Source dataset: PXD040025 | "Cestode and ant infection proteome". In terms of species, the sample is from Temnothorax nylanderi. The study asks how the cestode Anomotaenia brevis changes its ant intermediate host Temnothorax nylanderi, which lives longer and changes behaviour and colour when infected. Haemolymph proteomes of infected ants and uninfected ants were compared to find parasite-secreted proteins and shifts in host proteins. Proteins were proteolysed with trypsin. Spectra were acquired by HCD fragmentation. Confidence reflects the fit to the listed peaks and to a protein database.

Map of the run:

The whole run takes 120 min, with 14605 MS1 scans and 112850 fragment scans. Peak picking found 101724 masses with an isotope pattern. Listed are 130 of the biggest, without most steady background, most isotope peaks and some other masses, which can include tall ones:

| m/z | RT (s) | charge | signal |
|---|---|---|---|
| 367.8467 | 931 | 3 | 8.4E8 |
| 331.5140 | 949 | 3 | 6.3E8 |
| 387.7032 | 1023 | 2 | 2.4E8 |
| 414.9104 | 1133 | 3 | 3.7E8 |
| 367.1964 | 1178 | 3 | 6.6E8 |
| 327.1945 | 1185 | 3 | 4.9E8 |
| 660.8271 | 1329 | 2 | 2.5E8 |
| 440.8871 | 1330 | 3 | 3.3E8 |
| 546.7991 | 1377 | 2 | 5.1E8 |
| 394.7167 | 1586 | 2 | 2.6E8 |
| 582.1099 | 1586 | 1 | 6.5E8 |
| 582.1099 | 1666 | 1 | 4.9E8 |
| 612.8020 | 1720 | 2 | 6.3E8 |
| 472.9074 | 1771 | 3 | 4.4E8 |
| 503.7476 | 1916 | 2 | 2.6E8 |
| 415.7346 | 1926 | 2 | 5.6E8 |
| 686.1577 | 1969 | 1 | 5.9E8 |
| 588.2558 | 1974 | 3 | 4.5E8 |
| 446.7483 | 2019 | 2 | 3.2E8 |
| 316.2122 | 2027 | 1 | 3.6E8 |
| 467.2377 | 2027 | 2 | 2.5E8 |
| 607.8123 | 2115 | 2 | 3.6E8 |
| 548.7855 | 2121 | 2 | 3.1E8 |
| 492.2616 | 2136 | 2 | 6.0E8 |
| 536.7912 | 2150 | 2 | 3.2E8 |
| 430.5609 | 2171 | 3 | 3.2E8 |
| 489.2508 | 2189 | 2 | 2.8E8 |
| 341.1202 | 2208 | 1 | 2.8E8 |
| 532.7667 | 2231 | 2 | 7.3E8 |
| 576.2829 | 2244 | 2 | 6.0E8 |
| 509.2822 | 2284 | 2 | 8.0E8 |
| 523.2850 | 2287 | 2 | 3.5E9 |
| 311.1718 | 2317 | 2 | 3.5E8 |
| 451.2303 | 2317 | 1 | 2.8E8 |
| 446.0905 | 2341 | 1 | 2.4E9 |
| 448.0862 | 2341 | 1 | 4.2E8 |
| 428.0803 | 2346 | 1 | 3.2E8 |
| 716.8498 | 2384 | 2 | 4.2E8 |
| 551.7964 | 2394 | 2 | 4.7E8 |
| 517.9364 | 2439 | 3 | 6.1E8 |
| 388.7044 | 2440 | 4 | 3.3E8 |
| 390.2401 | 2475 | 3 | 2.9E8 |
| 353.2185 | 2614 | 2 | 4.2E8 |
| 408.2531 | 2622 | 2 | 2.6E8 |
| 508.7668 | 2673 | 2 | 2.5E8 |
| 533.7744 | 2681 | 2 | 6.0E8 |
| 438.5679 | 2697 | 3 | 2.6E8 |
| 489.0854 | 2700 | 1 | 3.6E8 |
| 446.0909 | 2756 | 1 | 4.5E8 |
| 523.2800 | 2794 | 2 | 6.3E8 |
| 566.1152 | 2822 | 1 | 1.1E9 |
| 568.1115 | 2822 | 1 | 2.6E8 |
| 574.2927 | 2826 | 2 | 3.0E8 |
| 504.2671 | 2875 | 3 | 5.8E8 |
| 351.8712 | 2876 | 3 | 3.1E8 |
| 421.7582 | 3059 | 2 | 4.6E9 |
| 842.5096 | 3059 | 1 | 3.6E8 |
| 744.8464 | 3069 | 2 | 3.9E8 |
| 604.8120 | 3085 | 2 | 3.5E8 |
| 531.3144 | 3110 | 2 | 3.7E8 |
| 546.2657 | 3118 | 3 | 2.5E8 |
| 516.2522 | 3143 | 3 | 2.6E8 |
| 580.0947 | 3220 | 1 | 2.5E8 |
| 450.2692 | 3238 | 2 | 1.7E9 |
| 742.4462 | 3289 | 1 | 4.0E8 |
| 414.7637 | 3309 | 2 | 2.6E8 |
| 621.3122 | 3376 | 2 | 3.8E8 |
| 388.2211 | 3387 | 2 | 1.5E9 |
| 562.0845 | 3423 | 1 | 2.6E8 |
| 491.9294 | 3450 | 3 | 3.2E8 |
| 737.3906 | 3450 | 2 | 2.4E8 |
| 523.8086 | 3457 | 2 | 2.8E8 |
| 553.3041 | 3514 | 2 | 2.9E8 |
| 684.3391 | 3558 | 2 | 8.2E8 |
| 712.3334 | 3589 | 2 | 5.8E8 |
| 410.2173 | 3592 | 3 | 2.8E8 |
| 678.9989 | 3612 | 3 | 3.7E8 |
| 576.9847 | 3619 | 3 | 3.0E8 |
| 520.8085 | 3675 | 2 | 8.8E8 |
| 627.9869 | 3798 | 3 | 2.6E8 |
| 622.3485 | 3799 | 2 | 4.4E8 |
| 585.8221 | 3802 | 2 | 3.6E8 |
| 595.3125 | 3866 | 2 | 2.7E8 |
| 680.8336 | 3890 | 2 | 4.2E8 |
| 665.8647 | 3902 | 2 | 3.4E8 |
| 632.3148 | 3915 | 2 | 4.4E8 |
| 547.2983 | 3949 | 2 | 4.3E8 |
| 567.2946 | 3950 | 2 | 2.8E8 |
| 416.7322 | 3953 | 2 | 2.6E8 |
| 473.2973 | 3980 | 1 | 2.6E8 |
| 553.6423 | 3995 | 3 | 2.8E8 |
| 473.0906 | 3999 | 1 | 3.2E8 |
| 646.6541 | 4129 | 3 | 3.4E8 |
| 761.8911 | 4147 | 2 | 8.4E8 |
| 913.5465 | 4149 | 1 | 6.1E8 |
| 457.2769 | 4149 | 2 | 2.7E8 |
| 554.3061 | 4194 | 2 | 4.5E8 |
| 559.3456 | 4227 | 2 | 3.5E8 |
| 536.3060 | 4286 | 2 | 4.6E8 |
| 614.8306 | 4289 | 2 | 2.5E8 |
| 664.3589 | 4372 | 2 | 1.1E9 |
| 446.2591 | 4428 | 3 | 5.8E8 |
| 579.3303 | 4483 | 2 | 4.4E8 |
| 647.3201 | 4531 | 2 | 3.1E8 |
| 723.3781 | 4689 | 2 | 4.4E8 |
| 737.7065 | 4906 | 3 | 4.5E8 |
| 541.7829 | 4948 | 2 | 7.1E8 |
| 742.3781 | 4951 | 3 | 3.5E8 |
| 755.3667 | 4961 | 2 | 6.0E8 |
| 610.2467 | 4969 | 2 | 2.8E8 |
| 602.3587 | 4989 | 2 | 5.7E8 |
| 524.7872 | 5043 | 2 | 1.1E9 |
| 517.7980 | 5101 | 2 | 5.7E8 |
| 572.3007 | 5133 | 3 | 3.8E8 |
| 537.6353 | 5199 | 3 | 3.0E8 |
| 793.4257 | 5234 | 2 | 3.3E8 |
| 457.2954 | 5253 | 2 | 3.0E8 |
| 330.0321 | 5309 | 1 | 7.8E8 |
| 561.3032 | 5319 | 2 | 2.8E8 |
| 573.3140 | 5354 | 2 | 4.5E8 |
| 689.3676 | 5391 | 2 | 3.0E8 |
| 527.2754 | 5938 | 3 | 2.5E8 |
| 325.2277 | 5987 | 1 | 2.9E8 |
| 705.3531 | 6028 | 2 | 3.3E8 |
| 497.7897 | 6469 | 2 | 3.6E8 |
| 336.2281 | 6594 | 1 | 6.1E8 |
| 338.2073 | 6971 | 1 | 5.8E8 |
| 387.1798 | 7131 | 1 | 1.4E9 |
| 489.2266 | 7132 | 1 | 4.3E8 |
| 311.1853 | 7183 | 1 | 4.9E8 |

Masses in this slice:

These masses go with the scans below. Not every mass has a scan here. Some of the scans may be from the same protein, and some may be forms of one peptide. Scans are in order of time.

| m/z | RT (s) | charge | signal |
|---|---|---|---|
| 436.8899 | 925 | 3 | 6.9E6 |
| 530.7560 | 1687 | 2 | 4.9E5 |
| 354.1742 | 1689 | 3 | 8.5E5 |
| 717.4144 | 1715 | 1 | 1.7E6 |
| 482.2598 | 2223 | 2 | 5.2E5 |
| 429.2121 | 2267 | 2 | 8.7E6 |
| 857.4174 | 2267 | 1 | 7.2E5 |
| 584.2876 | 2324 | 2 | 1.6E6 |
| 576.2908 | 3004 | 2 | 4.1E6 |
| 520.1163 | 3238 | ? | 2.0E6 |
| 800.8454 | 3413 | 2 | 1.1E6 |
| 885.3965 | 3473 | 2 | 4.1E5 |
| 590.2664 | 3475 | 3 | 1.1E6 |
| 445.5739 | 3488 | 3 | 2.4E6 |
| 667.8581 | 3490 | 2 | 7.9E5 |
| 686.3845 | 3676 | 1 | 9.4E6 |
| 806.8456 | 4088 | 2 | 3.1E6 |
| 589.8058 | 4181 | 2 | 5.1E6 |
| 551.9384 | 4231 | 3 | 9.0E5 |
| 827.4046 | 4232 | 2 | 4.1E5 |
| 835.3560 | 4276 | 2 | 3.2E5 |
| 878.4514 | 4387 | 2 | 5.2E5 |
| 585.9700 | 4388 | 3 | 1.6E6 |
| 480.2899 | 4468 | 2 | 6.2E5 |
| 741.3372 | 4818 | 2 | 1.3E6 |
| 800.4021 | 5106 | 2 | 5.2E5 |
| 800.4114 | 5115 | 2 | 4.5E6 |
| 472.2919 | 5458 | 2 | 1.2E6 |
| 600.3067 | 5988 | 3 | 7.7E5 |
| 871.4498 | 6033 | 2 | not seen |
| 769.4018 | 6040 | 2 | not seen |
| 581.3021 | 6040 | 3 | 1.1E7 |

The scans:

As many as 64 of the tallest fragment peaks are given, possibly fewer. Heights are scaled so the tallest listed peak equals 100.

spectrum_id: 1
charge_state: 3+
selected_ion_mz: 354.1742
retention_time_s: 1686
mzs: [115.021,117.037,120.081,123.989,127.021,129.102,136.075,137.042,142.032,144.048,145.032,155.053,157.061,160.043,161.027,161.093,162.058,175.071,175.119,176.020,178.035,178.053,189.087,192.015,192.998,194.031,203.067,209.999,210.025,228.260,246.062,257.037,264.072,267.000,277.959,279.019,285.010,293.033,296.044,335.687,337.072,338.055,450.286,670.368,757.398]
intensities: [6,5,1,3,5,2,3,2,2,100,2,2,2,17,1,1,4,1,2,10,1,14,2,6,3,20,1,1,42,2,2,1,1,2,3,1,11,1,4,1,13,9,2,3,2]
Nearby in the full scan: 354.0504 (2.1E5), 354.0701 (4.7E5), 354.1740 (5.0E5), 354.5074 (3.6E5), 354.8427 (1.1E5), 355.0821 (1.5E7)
Fragment annotation: {"120.081": "imm. F", "136.075": "imm. Y", "175.071": "a(2)", "175.119": "y(1)", "203.067": "b(2)", "335.687": "y(5)^2", "450.286": "y(3)", "670.368": "y(5)", "757.398": "y(6)"}
First choice: SDTSGYFKR
Assignment confidence: highly likely
Source protein: Annexin (DBV15_01485, A0A4S2KU32, Temnothorax longispinosus)

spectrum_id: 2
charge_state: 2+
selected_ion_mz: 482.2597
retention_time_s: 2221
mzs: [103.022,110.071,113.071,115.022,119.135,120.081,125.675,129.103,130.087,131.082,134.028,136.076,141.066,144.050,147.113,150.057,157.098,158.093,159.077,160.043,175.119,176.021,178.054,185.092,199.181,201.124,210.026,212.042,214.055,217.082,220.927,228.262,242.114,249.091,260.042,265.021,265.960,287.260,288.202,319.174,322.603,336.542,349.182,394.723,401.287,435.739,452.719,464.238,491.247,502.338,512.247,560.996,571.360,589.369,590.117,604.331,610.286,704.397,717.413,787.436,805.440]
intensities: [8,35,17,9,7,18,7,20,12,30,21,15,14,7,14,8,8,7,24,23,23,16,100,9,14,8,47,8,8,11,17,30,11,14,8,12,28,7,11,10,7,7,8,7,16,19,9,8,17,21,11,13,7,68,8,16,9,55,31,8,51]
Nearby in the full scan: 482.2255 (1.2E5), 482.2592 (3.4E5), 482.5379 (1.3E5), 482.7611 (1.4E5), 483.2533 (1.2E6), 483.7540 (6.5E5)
Fragment annotation: {"131.082": "a(2)", "141.066": "b(2)-H2O", "158.093": "y(1)-NH3", "159.077": "b(2)", "175.119": "y(1)", "242.114": "b(3)-H2O", "288.202": "y(2)", "401.287": "y(3)", "502.338": "y(4)", "571.360": "y(5)-H2O", "589.369": "y(5)", "704.397": "y(6)", "787.436": "y(7)-H2O", "805.440": "y(7)"}
First choice: GTTDSTLIR
Assignment confidence: almost certain
Source protein: Annexin (DBV15_01485, A0A4S2KU32, Temnothorax longispinosus)

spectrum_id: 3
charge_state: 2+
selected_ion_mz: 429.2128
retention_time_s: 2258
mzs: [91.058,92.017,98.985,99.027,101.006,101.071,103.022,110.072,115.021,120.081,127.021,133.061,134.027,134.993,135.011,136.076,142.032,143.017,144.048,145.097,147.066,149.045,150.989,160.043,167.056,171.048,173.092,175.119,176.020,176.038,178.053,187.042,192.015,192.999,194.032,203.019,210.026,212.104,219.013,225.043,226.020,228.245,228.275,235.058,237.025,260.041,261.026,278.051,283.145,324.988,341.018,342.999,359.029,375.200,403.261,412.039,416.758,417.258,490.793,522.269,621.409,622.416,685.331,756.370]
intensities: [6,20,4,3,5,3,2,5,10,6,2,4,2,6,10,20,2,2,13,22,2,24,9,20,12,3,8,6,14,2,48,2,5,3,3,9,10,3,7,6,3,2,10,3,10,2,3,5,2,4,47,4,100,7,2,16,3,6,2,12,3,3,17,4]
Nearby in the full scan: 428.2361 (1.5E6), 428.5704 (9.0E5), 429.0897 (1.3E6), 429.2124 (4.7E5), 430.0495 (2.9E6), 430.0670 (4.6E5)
Fragment annotation: {"120.081": "imm. F", "136.076": "imm. Y", "145.097": "a(2)", "173.092": "b(2)", "175.119": "y(1)", "375.200": "y(3)", "522.269": "y(4)", "685.331": "y(5)", "756.370": "y(6)"}
First choice: TAYFAER
Assignment confidence: almost certain
Source protein: Annexin (DBV15_01485, A0A4S2KU32, Temnothorax longispinosus)

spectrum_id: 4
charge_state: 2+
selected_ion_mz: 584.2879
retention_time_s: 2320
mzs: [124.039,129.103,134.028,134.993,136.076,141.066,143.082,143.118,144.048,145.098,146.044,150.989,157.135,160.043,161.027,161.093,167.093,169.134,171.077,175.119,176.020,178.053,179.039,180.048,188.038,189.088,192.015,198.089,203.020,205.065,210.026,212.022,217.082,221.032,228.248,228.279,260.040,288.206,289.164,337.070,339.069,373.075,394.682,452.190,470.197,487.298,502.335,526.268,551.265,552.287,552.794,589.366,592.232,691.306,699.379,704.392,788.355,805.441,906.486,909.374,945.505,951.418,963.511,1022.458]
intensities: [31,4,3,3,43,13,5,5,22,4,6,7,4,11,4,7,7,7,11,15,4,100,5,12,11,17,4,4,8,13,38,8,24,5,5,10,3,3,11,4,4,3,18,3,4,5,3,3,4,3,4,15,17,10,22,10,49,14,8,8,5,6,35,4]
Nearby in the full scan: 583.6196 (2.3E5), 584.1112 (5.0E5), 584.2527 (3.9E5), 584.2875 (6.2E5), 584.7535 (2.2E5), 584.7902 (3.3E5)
Relative to scan 2, this peptide measures about 204.06 Da heavier. The peaks in common include scan 2's y(1), y(2), y(4), y(5), y(6) and y(7).
Fragment annotation: {"141.066": "b(2)-CH4SO", "175.119": "y(1)", "198.089": "b(3)-CH4SO", "205.065": "b(2)", "288.206": "y(2)", "502.335": "y(4)", "552.287": "prec-CH4SO^2", "589.366": "y(5)", "704.392": "y(6)", "805.441": "y(7)", "906.486": "y(8)", "945.505": "y(9)-H2O", "963.511": "y(9)"}
First choice: GM(+15.99)GTTDSTLIR
Assignment confidence: almost certain
Source protein: Annexin (DBV15_01485, A0A4S2KU32, Temnothorax longispinosus)

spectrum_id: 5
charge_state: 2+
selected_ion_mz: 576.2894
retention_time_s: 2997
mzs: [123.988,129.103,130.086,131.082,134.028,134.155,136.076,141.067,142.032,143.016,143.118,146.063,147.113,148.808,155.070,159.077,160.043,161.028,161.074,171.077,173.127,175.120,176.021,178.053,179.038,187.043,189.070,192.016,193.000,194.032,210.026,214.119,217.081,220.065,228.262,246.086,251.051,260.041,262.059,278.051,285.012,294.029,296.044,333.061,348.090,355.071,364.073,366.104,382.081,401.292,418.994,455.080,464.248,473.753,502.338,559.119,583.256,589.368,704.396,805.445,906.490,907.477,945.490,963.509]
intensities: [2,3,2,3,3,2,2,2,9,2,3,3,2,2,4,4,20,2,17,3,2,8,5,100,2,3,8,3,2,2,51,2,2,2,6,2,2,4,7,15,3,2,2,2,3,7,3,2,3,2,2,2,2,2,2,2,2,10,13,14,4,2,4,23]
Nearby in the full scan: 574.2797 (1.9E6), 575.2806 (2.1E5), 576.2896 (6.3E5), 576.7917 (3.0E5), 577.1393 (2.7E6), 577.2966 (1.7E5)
Against scan 4, the neutral mass is about 16.00 Da lighter. Recurring here: that scan's y(1), y(4), y(5), y(6), y(7), y(8) and y(9). Shifted by that mass: scan 4's b(2) to 189.070.
Fragment annotation: {"161.074": "a(2)", "175.120": "y(1)", "189.070": "b(2)", "401.292": "y(3)", "473.753": "y(9)-NH3^2", "502.338": "y(4)", "589.368": "y(5)", "704.396": "y(6)", "805.445": "y(7)", "906.490": "y(8)", "963.509": "y(9)"}
First choice: GMGTTDSTLIR
Assignment confidence: almost certain
Source protein: Annexin (DBV15_01485, A0A4S2KU32, Temnothorax longispinosus)

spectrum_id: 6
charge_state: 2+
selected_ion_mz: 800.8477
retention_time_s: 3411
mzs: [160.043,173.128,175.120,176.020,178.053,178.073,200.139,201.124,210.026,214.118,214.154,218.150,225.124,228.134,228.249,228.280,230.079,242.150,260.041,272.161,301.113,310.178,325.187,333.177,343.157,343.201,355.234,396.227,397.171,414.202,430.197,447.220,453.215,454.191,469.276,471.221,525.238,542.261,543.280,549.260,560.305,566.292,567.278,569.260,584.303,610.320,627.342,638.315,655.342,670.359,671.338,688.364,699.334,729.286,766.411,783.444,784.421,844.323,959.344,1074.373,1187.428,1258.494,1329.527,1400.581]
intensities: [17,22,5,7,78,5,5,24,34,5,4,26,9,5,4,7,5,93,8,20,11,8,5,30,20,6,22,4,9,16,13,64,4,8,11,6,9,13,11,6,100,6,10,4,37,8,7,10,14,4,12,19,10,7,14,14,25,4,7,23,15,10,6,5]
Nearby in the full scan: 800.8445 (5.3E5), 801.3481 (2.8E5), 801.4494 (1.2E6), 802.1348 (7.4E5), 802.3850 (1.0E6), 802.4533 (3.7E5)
Fragment annotation: {"173.128": "a(2)", "201.124": "b(2)", "272.161": "b(3)", "310.178": "y(2)", "325.187": "b(4)-H2O", "343.201": "b(4)", "396.227": "b(5)-H2O", "569.260": "y(5)", "729.286": "y(6)", "844.323": "y(7)", "959.344": "y(8)", "1074.373": "y(9)", "1258.494": "y(11)", "1329.527": "y(12)", "1400.581": "y(13)"}
First choice: SLAAAIDDDC(+57.02)SGDYK
Assignment confidence: almost certain
Source protein: a variant or close relative of Annexin (DBV15_01485, A0A4S2KU32, Temnothorax longispinosus)

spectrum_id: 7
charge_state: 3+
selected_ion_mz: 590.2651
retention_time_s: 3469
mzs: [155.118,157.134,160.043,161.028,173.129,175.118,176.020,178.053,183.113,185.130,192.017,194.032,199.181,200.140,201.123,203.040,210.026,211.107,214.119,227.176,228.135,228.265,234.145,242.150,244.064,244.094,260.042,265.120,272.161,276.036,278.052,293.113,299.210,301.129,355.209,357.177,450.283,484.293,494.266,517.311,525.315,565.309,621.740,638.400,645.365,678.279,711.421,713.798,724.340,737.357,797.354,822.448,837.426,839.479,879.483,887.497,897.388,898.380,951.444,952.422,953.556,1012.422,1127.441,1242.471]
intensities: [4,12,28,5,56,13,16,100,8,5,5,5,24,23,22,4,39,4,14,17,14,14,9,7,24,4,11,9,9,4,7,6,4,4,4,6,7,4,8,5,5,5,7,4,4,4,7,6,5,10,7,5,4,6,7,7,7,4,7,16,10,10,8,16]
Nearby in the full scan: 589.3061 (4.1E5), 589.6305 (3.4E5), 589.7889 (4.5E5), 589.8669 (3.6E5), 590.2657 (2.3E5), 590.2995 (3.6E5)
Fragment annotation: {"173.129": "a(2)", "175.118": "y(1)", "183.113": "b(2)-H2O", "201.123": "b(2)", "214.119": "int AAA", "272.161": "b(3)", "450.283": "y(3)", "565.309": "y(4)", "621.740": "y(10)^2", "678.279": "y(11)^2", "713.798": "y(12)^2", "737.357": "y(6)", "897.388": "y(7)", "1012.422": "y(8)", "1127.441": "y(9)", "1242.471": "y(10)"}
First choice: SLAAAIDDDC(+57.02)GDDFKR
Assignment confidence: almost certain
Source protein: Annexin (DBV15_01485, A0A4S2KU32, Temnothorax longispinosus)

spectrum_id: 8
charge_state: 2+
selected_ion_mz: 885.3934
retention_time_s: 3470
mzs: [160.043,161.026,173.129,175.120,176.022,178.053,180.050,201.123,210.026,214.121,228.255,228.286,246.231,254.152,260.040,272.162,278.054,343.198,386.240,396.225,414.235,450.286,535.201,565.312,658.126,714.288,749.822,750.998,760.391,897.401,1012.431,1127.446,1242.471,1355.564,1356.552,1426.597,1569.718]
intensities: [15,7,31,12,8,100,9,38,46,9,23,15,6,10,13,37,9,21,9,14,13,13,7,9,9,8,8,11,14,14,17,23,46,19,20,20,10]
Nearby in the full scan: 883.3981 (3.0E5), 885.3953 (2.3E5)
Fragment annotation: {"173.129": "a(2)", "175.120": "y(1)", "201.123": "b(2)", "214.121": "int AAA", "254.152": "b(3)-H2O", "272.162": "b(3)", "343.198": "b(4)", "386.240": "a(5)", "396.225": "b(5)-H2O", "414.235": "b(5)", "450.286": "y(3)", "565.312": "y(4)", "897.401": "y(7)", "1012.431": "y(8)", "1127.446": "y(9)", "1242.471": "y(10)", "1355.564": "y(11)", "1426.597": "y(12)"}
First choice: SLAAAIDDDC(+57.02)GDDFKR with an M+1 precursor
Assignment confidence: almost certain
Source protein: Annexin (DBV15_01485, A0A4S2KU32, Temnothorax longispinosus)

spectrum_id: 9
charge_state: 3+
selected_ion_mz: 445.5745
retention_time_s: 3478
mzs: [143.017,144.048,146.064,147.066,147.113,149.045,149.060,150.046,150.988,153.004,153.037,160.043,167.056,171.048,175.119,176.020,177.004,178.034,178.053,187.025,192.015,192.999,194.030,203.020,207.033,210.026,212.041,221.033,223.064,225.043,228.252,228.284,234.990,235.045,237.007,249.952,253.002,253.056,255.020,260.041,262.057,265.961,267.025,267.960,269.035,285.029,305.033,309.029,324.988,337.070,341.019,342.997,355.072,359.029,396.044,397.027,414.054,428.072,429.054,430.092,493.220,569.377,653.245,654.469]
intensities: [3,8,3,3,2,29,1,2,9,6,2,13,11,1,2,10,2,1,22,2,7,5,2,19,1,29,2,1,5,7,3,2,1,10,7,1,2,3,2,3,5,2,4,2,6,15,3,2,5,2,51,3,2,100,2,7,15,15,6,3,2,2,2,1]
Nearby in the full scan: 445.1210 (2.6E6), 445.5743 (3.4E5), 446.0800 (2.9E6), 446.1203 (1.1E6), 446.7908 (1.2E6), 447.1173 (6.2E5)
Fragment annotation: {"175.119": "y(1)", "493.220": "y(4)", "569.377": "b(5)", "653.245": "y(5)"}
First choice: RLLVSLC(+57.02)C(+57.02)ASR
Assignment confidence: highly likely
Source protein: Annexin (DBV15_01485, A0A4S2KU32, Temnothorax longispinosus)

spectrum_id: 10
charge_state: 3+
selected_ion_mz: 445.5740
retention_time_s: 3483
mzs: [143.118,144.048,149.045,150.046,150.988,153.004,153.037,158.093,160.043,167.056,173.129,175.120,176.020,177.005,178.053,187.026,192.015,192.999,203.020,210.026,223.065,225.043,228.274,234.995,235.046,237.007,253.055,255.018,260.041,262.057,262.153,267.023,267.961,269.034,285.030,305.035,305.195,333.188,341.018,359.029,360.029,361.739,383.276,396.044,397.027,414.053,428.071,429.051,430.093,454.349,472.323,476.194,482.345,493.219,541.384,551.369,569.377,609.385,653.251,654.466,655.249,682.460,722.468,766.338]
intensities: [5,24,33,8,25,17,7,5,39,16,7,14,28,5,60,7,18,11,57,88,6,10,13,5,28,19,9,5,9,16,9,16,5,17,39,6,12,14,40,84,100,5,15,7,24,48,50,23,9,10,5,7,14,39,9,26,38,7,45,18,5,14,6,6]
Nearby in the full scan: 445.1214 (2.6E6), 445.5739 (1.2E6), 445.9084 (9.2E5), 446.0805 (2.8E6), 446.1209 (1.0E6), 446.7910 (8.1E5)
Same precursor as scan 9 and at about the same time. The peaks in common include that scan's b(5), y(1), y(4) and y(5).
Fragment annotation: {"158.093": "y(1)-NH3", "175.120": "y(1)", "262.153": "y(2)", "333.188": "y(3)", "383.276": "b(3)", "454.349": "a(4)", "476.194": "y(4)-NH3", "482.345": "b(4)", "493.219": "y(4)", "541.384": "a(5)", "551.369": "b(5)-H2O", "569.377": "b(5)", "653.251": "y(5)", "654.466": "a(6)", "682.460": "b(6)", "766.338": "y(6)"}
First choice: RLLVSLC(+57.02)C(+57.02)ASR
Assignment confidence: almost certain
Source protein: Annexin (DBV15_01485, A0A4S2KU32, Temnothorax longispinosus)

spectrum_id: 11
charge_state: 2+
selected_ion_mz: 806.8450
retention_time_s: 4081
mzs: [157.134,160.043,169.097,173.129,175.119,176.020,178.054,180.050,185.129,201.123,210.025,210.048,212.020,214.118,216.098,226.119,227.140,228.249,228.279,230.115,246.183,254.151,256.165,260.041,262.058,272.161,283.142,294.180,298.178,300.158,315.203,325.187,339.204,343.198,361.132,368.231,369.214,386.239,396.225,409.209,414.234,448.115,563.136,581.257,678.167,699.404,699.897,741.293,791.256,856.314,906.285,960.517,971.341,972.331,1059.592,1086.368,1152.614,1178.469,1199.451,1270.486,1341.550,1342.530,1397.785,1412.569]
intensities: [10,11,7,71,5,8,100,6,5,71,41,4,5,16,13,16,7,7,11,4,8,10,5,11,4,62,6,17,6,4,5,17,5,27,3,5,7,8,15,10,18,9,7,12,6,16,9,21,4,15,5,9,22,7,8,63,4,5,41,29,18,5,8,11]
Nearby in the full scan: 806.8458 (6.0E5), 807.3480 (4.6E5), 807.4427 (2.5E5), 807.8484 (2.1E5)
Compared with scan 7, the neutral mass is about 156.10 Da lighter. Recurring here: scan 7's b(2) and b(3). Shifted by that mass: scan 7's y(3) to 294.180 (y(2) here), y(4) to 409.209 (y(3) here), y(6) to 581.257 (y(5) here), y(7) to 741.293 (y(6) here), y(8) to 856.314 (y(7) here).
Fragment annotation: {"157.134": "int LA-CO", "173.129": "a(2)", "185.129": "int LA", "201.123": "b(2)", "214.118": "int AAA", "254.151": "b(3)-H2O", "256.165": "int LAA", "272.161": "b(3)", "294.180": "y(2)", "315.203": "a(4)", "325.187": "b(4)-H2O", "343.198": "b(4)", "386.239": "a(5)", "396.225": "b(5)-H2O", "409.209": "y(3)", "414.234": "b(5)", "448.115": "int DDC(+57.02)G", "581.257": "y(5)", "741.293": "y(6)", "856.314": "y(7)", "971.341": "y(8)", "1086.368": "y(9)", "1199.451": "y(10)", "1270.486": "y(11)", "1412.569": "y(13)"}
First choice: SLAAAIDDDC(+57.02)GDDFK
Assignment confidence: almost certain
Source protein: Annexin (DBV15_01485, A0A4S2KU32, Temnothorax longispinosus)

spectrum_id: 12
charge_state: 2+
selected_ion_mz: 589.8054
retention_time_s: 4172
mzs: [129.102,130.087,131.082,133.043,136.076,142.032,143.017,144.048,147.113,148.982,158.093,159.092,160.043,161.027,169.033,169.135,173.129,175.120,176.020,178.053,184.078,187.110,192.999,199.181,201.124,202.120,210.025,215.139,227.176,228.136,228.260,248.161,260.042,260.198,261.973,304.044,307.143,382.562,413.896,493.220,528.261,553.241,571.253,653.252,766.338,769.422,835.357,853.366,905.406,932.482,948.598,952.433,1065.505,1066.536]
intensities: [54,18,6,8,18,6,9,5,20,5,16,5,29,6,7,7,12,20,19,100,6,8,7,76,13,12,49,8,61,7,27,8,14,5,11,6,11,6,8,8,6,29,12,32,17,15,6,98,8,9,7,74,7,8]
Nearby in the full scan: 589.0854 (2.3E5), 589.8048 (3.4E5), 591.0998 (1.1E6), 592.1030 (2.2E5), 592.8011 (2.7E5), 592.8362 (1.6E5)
Compared with scan 10, this peptide measures about 156.10 Da lighter. Shared peaks include that scan's y(1), y(4), y(5) and y(6). Moved by the same mass: that scan's b(3) to 227.176 (b(2) here).
Fragment annotation: {"133.043": "imm. C(cam)", "158.093": "y(1)-NH3", "175.120": "y(1)", "199.181": "a(2)", "227.176": "b(2)", "493.220": "y(4)", "653.252": "y(5)", "766.338": "y(6)", "835.357": "y(7)-H2O", "853.366": "y(7)", "952.433": "y(8)", "1065.505": "y(9)"}
First choice: LLVSLC(+57.02)C(+57.02)ASR
Assignment confidence: almost certain
Source protein: Annexin (DBV15_01485, A0A4S2KU32, Temnothorax longispinosus)

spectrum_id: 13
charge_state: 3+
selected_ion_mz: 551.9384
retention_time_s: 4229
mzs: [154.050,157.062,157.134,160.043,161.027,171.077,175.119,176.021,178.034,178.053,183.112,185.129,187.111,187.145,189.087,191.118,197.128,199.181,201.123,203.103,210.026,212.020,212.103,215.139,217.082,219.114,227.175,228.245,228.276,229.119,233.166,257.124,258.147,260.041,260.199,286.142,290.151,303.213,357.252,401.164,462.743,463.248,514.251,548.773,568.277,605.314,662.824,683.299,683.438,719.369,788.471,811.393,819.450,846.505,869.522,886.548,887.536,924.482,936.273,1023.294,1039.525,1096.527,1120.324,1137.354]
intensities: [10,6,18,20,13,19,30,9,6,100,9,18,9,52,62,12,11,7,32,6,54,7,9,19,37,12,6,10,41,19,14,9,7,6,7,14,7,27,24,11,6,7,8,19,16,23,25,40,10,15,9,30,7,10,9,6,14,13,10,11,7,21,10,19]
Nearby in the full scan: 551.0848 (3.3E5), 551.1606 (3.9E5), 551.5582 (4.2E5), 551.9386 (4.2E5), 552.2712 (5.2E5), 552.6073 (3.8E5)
Fragment annotation: {"175.119": "y(1)", "189.087": "a(2)", "217.082": "b(2)", "286.142": "int DLG", "462.743": "y(7)^2", "463.248": "y(7)^2 13C", "548.773": "y(9)^2", "568.277": "y(4)", "605.314": "y(10)^2", "662.824": "y(11)^2", "683.299": "y(5)", "719.369": "y(12)^2", "811.393": "y(6)", "924.482": "y(7)", "1039.525": "y(8)", "1096.527": "y(9)"}
First choice: SEIDLGDIKDTYER
Assignment confidence: almost certain
Source protein: Annexin (DBV15_01485, A0A4S2KU32, Temnothorax longispinosus)

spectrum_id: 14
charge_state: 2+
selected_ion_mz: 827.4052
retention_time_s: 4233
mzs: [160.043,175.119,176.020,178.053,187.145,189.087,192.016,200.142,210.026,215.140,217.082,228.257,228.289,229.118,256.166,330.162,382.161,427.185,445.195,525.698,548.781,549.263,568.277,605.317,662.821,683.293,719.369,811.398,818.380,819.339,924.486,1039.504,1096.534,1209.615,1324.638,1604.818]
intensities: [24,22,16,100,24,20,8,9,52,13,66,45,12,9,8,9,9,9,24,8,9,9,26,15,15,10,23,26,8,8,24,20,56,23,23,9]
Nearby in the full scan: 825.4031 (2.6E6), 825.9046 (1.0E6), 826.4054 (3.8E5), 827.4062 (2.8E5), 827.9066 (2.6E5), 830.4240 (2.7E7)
Same neutral mass as scan 13, at another charge and at about the same time. The peaks in common include that scan's y(5), y(6), y(7), y(8), y(9), y(10)^2, y(11)^2 and y(12)^2.
Fragment annotation: {"175.119": "y(1)", "189.087": "a(2)", "217.082": "b(2)", "229.118": "int ID", "330.162": "b(3)", "427.185": "b(4)-H2O", "445.195": "b(4)", "568.277": "y(4)", "605.317": "y(10)^2", "662.821": "y(11)^2", "683.293": "y(5)", "719.369": "y(12)^2", "811.398": "y(6)", "924.486": "y(7)", "1039.504": "y(8)", "1096.534": "y(9)", "1209.615": "y(10)", "1324.638": "y(11)"}
First choice: SEIDLGDIKDTYER
Assignment confidence: almost certain
Source protein: Annexin (DBV15_01485, A0A4S2KU32, Temnothorax longispinosus)

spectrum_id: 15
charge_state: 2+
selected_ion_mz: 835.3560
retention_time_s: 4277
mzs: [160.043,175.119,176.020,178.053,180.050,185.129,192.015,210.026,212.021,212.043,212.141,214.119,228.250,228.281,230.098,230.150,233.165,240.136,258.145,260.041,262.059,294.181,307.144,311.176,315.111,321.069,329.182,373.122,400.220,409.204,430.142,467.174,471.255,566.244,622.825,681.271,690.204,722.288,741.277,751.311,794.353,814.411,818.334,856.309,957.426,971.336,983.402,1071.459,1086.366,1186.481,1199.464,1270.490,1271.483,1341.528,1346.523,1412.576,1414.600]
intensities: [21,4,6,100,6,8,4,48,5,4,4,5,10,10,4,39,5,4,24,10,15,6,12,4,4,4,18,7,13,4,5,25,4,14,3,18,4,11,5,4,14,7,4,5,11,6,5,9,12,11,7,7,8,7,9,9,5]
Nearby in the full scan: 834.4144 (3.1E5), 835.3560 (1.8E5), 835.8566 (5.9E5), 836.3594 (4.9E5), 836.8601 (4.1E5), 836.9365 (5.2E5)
Relative to scan 11, this peptide measures about 57.02 Da heavier. Recurring here: scan 11's y(3), y(6), y(7), y(8), y(9), y(10), y(11) and y(13). Moved by the same mass: scan 11's b(2) to 258.145, b(3) to 329.182, b(4) to 400.220, b(5) to 471.255.
Fragment annotation: {"214.119": "int AAA", "230.150": "a(2)", "240.136": "b(2)-H2O", "258.145": "b(2)", "294.181": "y(2)", "311.176": "b(3)-H2O", "329.182": "b(3)", "400.220": "b(4)", "409.204": "y(3)", "471.255": "b(5)", "741.277": "y(6)", "856.309": "y(7)", "971.336": "y(8)", "1086.366": "y(9)", "1199.464": "y(10)", "1270.490": "y(11)", "1271.483": "y(11) 13C", "1341.528": "y(12)", "1412.576": "y(13)"}
First choice: (+57.02)-SLAAAIDDDC(+57.02)GDDFK
Assignment confidence: more likely than not
Source protein: Annexin (DBV15_01485, A0A4S2KU32, Temnothorax longispinosus), if the peptide is right

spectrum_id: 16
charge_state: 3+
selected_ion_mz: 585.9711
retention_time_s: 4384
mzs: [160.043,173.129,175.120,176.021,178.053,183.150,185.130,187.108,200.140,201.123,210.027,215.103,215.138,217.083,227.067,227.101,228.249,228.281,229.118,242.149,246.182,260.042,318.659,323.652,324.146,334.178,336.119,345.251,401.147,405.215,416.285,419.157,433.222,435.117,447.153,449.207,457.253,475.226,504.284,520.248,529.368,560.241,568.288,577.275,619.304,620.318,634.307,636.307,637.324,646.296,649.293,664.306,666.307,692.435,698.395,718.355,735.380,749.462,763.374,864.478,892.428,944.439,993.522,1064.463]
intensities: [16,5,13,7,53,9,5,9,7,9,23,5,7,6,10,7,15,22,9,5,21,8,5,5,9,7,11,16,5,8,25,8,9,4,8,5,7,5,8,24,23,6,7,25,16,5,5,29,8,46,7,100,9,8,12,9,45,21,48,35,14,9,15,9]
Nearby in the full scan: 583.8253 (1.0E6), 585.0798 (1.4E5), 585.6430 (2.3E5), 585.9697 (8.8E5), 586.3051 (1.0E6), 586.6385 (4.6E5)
Fragment annotation: {"173.129": "y(3)^2", "185.130": "int LA", "187.108": "int SV", "201.123": "int VE-CO", "229.118": "int VE", "246.182": "y(2)", "323.652": "b(6)-H2O^2", "324.146": "b(6)-NH3^2", "334.178": "int GYL", "336.119": "int DGY", "345.251": "y(3)", "405.215": "int GYLA", "416.285": "y(4)", "433.222": "b(3)", "520.248": "b(4)", "529.368": "y(5)", "560.241": "b(5)-NH3", "577.275": "b(5)", "636.307": "a(6)", "646.296": "b(6)-H2O", "664.306": "b(6)", "692.435": "y(6)", "735.380": "a(7)", "749.462": "y(7)", "763.374": "b(7)", "864.478": "y(8)", "892.428": "b(8)", "993.522": "y(9)", "1064.463": "b(10)"}
First choice: REFSGSVEDGYLAVVK
Assignment confidence: almost certain
Source protein: Annexin (DBV15_01485, A0A4S2KU32, Temnothorax longispinosus)

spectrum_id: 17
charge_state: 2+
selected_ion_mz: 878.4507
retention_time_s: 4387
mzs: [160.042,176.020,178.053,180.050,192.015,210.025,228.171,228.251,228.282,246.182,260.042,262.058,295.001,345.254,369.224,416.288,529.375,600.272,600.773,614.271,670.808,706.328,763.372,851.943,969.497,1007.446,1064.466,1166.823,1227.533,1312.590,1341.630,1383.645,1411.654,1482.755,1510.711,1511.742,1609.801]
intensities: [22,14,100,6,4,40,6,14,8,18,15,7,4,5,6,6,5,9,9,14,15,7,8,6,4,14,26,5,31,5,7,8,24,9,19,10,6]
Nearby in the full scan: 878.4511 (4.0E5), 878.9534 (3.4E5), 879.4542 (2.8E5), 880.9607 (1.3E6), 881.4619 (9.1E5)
The same neutral mass as scan 16, in a different charge state and at about the same time. Shared peaks include that scan's b(7), b(10), y(2), y(3), y(4) and y(5).
Fragment annotation: {"228.171": "y(2)-H2O", "246.182": "y(2)", "345.254": "y(3)", "416.288": "y(4)", "529.375": "y(5)", "614.271": "b(11)^2", "670.808": "b(12)^2", "706.328": "b(13)^2", "763.372": "b(7)", "1007.446": "b(9)", "1064.466": "b(10)", "1227.533": "b(11)", "1411.654": "b(13)", "1510.711": "b(14)", "1609.801": "b(15)"}
First choice: REFSGSVEDGYLAVVK
Assignment confidence: almost certain
Source protein: Annexin (DBV15_01485, A0A4S2KU32, Temnothorax longispinosus)

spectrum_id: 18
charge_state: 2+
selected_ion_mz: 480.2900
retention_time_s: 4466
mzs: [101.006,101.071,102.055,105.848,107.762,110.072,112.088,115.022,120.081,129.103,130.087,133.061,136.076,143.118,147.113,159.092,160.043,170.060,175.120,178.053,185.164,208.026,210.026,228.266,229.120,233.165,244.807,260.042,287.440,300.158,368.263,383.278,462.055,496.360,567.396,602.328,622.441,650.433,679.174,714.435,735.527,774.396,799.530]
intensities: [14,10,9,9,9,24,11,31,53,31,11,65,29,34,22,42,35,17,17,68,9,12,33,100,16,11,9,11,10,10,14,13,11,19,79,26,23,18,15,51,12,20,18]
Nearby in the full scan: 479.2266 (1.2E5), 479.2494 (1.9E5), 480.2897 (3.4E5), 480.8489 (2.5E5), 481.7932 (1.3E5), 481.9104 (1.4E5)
Fragment annotation: {"112.088": "imm. R-NH3", "133.061": "y(1)", "229.120": "y(2)-NH3", "383.278": "b(3)", "496.360": "b(4)", "567.396": "b(5)", "650.433": "b(6)-CH4SO", "714.435": "b(6)"}
First choice: RLLIAM(+15.99)LN
Assignment confidence: almost certain
Source protein: a variant or close relative of Annexin (DBV15_01485, A0A4S2KU32, Temnothorax longispinosus)

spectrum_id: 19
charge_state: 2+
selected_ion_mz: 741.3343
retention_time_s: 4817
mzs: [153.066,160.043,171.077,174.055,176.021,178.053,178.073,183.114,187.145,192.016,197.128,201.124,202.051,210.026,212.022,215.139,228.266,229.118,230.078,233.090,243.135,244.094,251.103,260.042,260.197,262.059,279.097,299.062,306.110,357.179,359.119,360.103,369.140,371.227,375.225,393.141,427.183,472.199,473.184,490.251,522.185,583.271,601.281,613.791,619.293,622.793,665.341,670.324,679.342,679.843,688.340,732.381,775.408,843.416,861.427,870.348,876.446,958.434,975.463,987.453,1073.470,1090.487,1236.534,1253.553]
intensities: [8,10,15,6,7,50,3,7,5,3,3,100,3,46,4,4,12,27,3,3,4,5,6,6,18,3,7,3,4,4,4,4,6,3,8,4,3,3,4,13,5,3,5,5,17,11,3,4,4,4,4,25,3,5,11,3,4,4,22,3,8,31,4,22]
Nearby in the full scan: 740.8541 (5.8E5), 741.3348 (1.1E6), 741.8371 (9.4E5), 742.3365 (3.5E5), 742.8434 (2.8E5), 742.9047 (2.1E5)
Fragment annotation: {"201.124": "a(2)", "215.139": "int EL-CO", "229.118": "b(2)", "230.078": "int DN", "243.135": "int EL", "244.094": "int NE", "251.103": "int YD-CO", "260.197": "y(2)", "279.097": "int YD", "357.179": "int NEL", "359.119": "int DNE", "360.103": "int EDD", "375.225": "y(3)", "393.141": "int YDN", "490.251": "y(4)", "522.185": "int YDNE", "601.281": "y(5)-H2O", "619.293": "y(5)", "732.381": "y(6)", "843.416": "y(7)-H2O", "861.427": "y(7)", "958.434": "y(8)-NH3", "975.463": "y(8)", "1073.470": "y(9)-NH3", "1090.487": "y(9)", "1236.534": "y(10)-NH3", "1253.553": "y(10)"}
First choice: DLYDNELEDDLK
Assignment confidence: almost certain
Source protein: Annexin (DBV15_01485, A0A4S2KU32, Temnothorax longispinosus)

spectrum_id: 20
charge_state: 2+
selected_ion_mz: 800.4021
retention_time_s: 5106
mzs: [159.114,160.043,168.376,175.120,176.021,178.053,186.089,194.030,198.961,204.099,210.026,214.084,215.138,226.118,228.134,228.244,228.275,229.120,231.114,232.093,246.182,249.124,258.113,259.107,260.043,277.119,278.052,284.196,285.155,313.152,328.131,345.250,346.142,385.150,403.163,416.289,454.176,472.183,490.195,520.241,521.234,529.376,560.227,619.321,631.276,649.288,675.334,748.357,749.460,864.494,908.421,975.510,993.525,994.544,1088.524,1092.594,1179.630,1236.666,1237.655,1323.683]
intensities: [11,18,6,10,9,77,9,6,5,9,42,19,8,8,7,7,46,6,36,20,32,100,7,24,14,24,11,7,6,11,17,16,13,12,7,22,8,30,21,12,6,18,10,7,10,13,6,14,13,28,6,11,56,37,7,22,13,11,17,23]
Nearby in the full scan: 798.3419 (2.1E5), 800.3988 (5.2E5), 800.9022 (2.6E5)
Compared with scan 17, this peptide measures about 156.10 Da lighter. The peaks in common include that scan's y(2), y(3), y(4) and y(5).
Fragment annotation: {"214.084": "int SGS-H2O", "229.120": "int VE", "232.093": "int SGS", "246.182": "y(2)", "249.124": "a(2)", "259.107": "b(2)-H2O", "277.119": "b(2)", "284.196": "int LAV", "345.250": "y(3)", "346.142": "b(3)-H2O", "403.163": "b(4)-H2O", "416.289": "y(4)", "490.195": "b(5)-H2O", "529.376": "y(5)", "749.460": "y(7)", "864.494": "y(8)", "975.510": "y(9)-H2O", "993.525": "y(9)", "1092.594": "y(10)", "1179.630": "y(11)", "1236.666": "y(12)", "1323.683": "y(13)"}
First choice: EFSGSVEDGYLAVVK
Assignment confidence: almost certain
Source protein: Annexin (DBV15_01485, A0A4S2KU32, Temnothorax longispinosus)

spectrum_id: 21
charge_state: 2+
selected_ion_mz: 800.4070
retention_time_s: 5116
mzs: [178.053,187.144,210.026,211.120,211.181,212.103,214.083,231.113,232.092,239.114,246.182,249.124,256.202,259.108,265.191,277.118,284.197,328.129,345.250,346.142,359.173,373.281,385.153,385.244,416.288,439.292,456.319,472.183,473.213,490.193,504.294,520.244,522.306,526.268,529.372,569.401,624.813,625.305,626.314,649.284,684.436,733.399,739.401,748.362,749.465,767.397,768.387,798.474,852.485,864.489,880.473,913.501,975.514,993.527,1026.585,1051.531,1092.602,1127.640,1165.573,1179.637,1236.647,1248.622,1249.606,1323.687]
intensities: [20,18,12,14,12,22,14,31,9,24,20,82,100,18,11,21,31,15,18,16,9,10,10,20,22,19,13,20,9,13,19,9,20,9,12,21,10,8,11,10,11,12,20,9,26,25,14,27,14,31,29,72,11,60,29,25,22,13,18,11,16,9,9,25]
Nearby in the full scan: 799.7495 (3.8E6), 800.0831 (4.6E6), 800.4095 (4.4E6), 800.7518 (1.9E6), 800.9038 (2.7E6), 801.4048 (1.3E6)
Same precursor as scan 20 and at about the same time. Recurring here: scan 20's y(5), y(7), y(8), y(9), y(10), y(11), y(12) and y(13).
Fragment annotation: {"214.083": "int SGS-H2O", "232.092": "int SGS", "246.182": "y(2)", "249.124": "a(2)", "259.108": "b(2)-H2O", "277.118": "b(2)", "284.197": "int LAV", "345.250": "y(3)", "346.142": "b(3)-H2O", "416.288": "y(4)", "490.193": "b(5)-H2O", "529.372": "y(5)", "749.465": "y(7)", "864.489": "y(8)", "975.514": "y(9)-H2O", "993.527": "y(9)", "1092.602": "y(10)", "1179.637": "y(11)", "1236.647": "y(12)", "1323.687": "y(13)"}
First choice: EFSGSVEDGYLAVVK
Assignment confidence: highly likely
Source protein: Annexin (DBV15_01485, A0A4S2KU32, Temnothorax longispinosus)

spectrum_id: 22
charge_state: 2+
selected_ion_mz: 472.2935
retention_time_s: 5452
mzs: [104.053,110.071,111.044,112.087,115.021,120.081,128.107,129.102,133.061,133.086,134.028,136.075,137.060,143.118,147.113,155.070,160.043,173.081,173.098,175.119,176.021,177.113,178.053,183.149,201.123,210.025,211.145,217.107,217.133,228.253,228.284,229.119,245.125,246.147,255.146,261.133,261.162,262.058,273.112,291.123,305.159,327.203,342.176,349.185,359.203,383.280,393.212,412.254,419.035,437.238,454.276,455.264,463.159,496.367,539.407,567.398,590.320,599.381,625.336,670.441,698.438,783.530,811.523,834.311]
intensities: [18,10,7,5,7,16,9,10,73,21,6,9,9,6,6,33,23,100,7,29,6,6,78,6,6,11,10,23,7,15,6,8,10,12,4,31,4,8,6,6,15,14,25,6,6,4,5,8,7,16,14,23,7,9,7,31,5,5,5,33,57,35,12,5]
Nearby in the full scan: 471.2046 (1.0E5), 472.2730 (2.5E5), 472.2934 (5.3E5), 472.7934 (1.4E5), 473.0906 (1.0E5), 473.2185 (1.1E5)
Compared with scan 18, this peptide measures about 15.99 Da lighter. Shared peaks include that scan's b(3), b(5) and y(1). Shifted by that mass: scan 18's b(6) to 698.438.
Fragment annotation: {"104.053": "imm. M", "112.087": "imm. R-NH3", "133.061": "y(1)", "229.119": "y(2)-NH3", "246.147": "y(2)", "383.280": "b(3)", "539.407": "a(5)", "567.398": "b(5)", "670.441": "a(6)", "698.438": "b(6)", "783.530": "a(7)", "811.523": "b(7)"}
First choice: RLLIAMLN
Assignment confidence: almost certain
Source protein: a variant or close relative of Annexin (DBV15_01485, A0A4S2KU32, Temnothorax longispinosus)

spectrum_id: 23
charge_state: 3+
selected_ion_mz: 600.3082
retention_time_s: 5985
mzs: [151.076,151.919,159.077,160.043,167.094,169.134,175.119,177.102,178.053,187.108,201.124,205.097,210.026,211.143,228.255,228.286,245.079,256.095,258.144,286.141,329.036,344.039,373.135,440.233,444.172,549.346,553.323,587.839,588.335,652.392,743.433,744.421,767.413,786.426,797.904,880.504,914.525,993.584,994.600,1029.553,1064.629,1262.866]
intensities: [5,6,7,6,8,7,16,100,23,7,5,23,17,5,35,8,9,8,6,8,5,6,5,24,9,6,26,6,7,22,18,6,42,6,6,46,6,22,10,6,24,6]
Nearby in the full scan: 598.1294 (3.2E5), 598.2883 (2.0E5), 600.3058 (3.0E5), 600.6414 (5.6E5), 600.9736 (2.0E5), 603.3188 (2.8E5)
Fragment annotation: {"159.077": "int GT", "175.119": "y(1)", "177.102": "a(2)", "205.097": "b(2)", "245.079": "int DE", "373.135": "int DEQ", "440.233": "y(3)", "444.172": "int DEQA", "553.323": "y(4)", "587.839": "y(10)-H2O^2", "588.335": "y(10)-NH3^2", "652.392": "y(5)", "767.413": "y(6)", "797.904": "y(14)^2", "880.504": "y(7)", "993.584": "y(8)", "1064.629": "y(9)"}
First choice: GFGTDEQAIIDVLAH(+57.02)R
Assignment confidence: more likely than not
Source protein: Annexin (DBV15_01485, A0A4S2KU32, Temnothorax longispinosus), if the peptide is right

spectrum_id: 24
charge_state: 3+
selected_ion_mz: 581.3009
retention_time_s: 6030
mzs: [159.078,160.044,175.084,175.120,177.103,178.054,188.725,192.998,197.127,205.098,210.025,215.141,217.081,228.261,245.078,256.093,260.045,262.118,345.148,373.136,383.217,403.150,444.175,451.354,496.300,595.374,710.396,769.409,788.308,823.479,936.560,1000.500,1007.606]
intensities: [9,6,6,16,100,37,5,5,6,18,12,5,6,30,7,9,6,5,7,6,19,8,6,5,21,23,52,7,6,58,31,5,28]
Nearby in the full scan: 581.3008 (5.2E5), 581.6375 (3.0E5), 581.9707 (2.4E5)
Fragment annotation: {"159.078": "int GT", "175.120": "y(1)", "177.103": "a(2)", "205.098": "b(2)", "217.081": "int TD", "245.078": "int DE", "262.118": "b(3)", "373.136": "int DEQ", "383.217": "y(3)", "403.150": "int GTDE", "444.175": "int DEQA", "496.300": "y(4)", "595.374": "y(5)", "710.396": "y(6)", "769.409": "y(14)^2", "788.308": "b(8)-H2O", "823.479": "y(7)", "936.560": "y(8)", "1007.606": "y(9)"}
First choice: GFGTDEQAIIDVLAHR
Assignment confidence: almost certain
Source protein: Annexin (DBV15_01485, A0A4S2KU32, Temnothorax longispinosus)

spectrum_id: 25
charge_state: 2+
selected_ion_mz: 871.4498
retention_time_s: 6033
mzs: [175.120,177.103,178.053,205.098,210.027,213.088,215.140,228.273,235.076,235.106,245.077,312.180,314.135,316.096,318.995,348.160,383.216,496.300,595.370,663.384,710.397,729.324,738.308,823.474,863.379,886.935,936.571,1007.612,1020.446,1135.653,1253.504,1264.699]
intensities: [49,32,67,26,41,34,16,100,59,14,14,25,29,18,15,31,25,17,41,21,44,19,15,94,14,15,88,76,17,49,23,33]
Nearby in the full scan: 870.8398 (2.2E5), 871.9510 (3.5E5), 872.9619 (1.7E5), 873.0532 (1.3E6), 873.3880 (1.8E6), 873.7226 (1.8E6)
The same neutral mass as scan 24, at another charge and at about the same time. The peaks in common include scan 24's y(1), y(3), y(4), y(5), y(6), y(7), y(8) and y(9).
Fragment annotation: {"175.120": "y(1)", "177.103": "a(2)", "205.098": "b(2)", "245.077": "int DE", "312.180": "y(2)", "383.216": "y(3)", "496.300": "y(4)", "595.370": "y(5)", "710.397": "y(6)", "823.474": "y(7)", "936.571": "y(8)", "1007.612": "y(9)", "1135.653": "y(10)", "1264.699": "y(11)"}
First choice: GFGTDEQAIIDVLAHR
Assignment confidence: almost certain
Source protein: Annexin (DBV15_01485, A0A4S2KU32, Temnothorax longispinosus)

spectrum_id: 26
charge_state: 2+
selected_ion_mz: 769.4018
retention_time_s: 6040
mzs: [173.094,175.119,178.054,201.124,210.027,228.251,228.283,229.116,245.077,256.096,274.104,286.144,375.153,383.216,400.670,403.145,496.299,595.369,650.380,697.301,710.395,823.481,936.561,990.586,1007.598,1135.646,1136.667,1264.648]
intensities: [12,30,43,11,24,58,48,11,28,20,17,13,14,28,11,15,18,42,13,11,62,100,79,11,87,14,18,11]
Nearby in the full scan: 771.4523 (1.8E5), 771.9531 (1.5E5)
Against scan 24, the neutral mass is about 204.09 Da lighter. The peaks in common include that scan's y(1), y(3), y(4), y(5), y(6), y(7), y(8) and y(9).
Fragment annotation: {"175.119": "y(1)", "201.124": "int ID-CO", "229.116": "int ID", "245.077": "int DE", "256.096": "b(3)-H2O", "274.104": "b(3)", "375.153": "a(4)", "383.216": "y(3)", "403.145": "b(4)", "496.299": "y(4)", "595.369": "y(5)", "710.395": "y(6)", "823.481": "y(7)", "936.561": "y(8)", "1007.598": "y(9)"}
First choice: GTDEQAIIDVLAHR
Assignment confidence: almost certain
Source protein: Annexin (DBV15_01485, A0A4S2KU32, Temnothorax longispinosus)

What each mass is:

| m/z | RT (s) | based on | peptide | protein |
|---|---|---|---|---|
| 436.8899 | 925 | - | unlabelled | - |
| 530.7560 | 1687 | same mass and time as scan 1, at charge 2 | SDTSGYFKR | Annexin (A0A4S2KU32) |
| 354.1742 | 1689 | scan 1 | SDTSGYFKR | Annexin (A0A4S2KU32) |
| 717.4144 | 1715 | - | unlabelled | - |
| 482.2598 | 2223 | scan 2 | GTTDSTLIR | Annexin (A0A4S2KU32) |
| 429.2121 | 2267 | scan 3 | TAYFAER | Annexin (A0A4S2KU32) |
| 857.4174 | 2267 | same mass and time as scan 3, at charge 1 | TAYFAER | Annexin (A0A4S2KU32) |
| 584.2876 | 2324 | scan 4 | GM(+15.99)GTTDSTLIR | Annexin (A0A4S2KU32) |
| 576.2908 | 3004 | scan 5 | GMGTTDSTLIR | Annexin (A0A4S2KU32) |
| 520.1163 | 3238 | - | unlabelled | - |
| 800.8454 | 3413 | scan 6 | SLAAAIDDDC(+57.02)SGDYK | a variant or close relative of Annexin (A0A4S2KU32) |
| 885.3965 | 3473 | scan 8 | SLAAAIDDDC(+57.02)GDDFKR with an M+1 precursor | Annexin (A0A4S2KU32) |
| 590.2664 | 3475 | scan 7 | SLAAAIDDDC(+57.02)GDDFKR | Annexin (A0A4S2KU32) |
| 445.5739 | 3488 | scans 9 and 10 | RLLVSLC(+57.02)C(+57.02)ASR | Annexin (A0A4S2KU32) |
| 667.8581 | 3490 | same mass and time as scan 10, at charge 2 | RLLVSLC(+57.02)C(+57.02)ASR | Annexin (A0A4S2KU32) |
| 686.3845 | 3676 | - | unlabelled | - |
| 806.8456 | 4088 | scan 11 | SLAAAIDDDC(+57.02)GDDFK | Annexin (A0A4S2KU32) |
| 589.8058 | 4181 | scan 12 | LLVSLC(+57.02)C(+57.02)ASR | Annexin (A0A4S2KU32) |
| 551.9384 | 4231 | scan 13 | SEIDLGDIKDTYER | Annexin (A0A4S2KU32) |
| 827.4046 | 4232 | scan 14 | SEIDLGDIKDTYER | Annexin (A0A4S2KU32) |
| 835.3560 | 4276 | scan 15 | (+57.02)-SLAAAIDDDC(+57.02)GDDFK (uncertain) | Annexin (A0A4S2KU32), if the peptide is right |
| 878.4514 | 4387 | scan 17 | REFSGSVEDGYLAVVK | Annexin (A0A4S2KU32) |
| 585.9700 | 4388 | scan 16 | REFSGSVEDGYLAVVK | Annexin (A0A4S2KU32) |
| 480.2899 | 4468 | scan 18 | RLLIAM(+15.99)LN | a variant or close relative of Annexin (A0A4S2KU32) |
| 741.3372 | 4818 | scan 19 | DLYDNELEDDLK | Annexin (A0A4S2KU32) |
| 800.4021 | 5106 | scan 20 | EFSGSVEDGYLAVVK | Annexin (A0A4S2KU32) |
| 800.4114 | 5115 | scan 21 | EFSGSVEDGYLAVVK | Annexin (A0A4S2KU32) |
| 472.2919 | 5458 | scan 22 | RLLIAMLN | a variant or close relative of Annexin (A0A4S2KU32) |
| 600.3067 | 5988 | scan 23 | GFGTDEQAIIDVLAH(+57.02)R (uncertain) | Annexin (A0A4S2KU32), if the peptide is right |
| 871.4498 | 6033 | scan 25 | GFGTDEQAIIDVLAHR | Annexin (A0A4S2KU32) |
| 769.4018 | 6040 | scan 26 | GTDEQAIIDVLAHR | Annexin (A0A4S2KU32) |
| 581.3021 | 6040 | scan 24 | GFGTDEQAIIDVLAHR | Annexin (A0A4S2KU32) |

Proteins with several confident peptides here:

- Scans 1, 2, 3, 4, 5, 6, 7, 8, 9, 10, 11, 12, 13, 14, 16, 17, 18, 19, 20, 21, 22, 24, 25 and 26: 16 peptides of Annexin (DBV15_01485, A0A4S2KU32, Temnothorax longispinosus) or of its close relatives. Scans 15 and 23 may belong here too.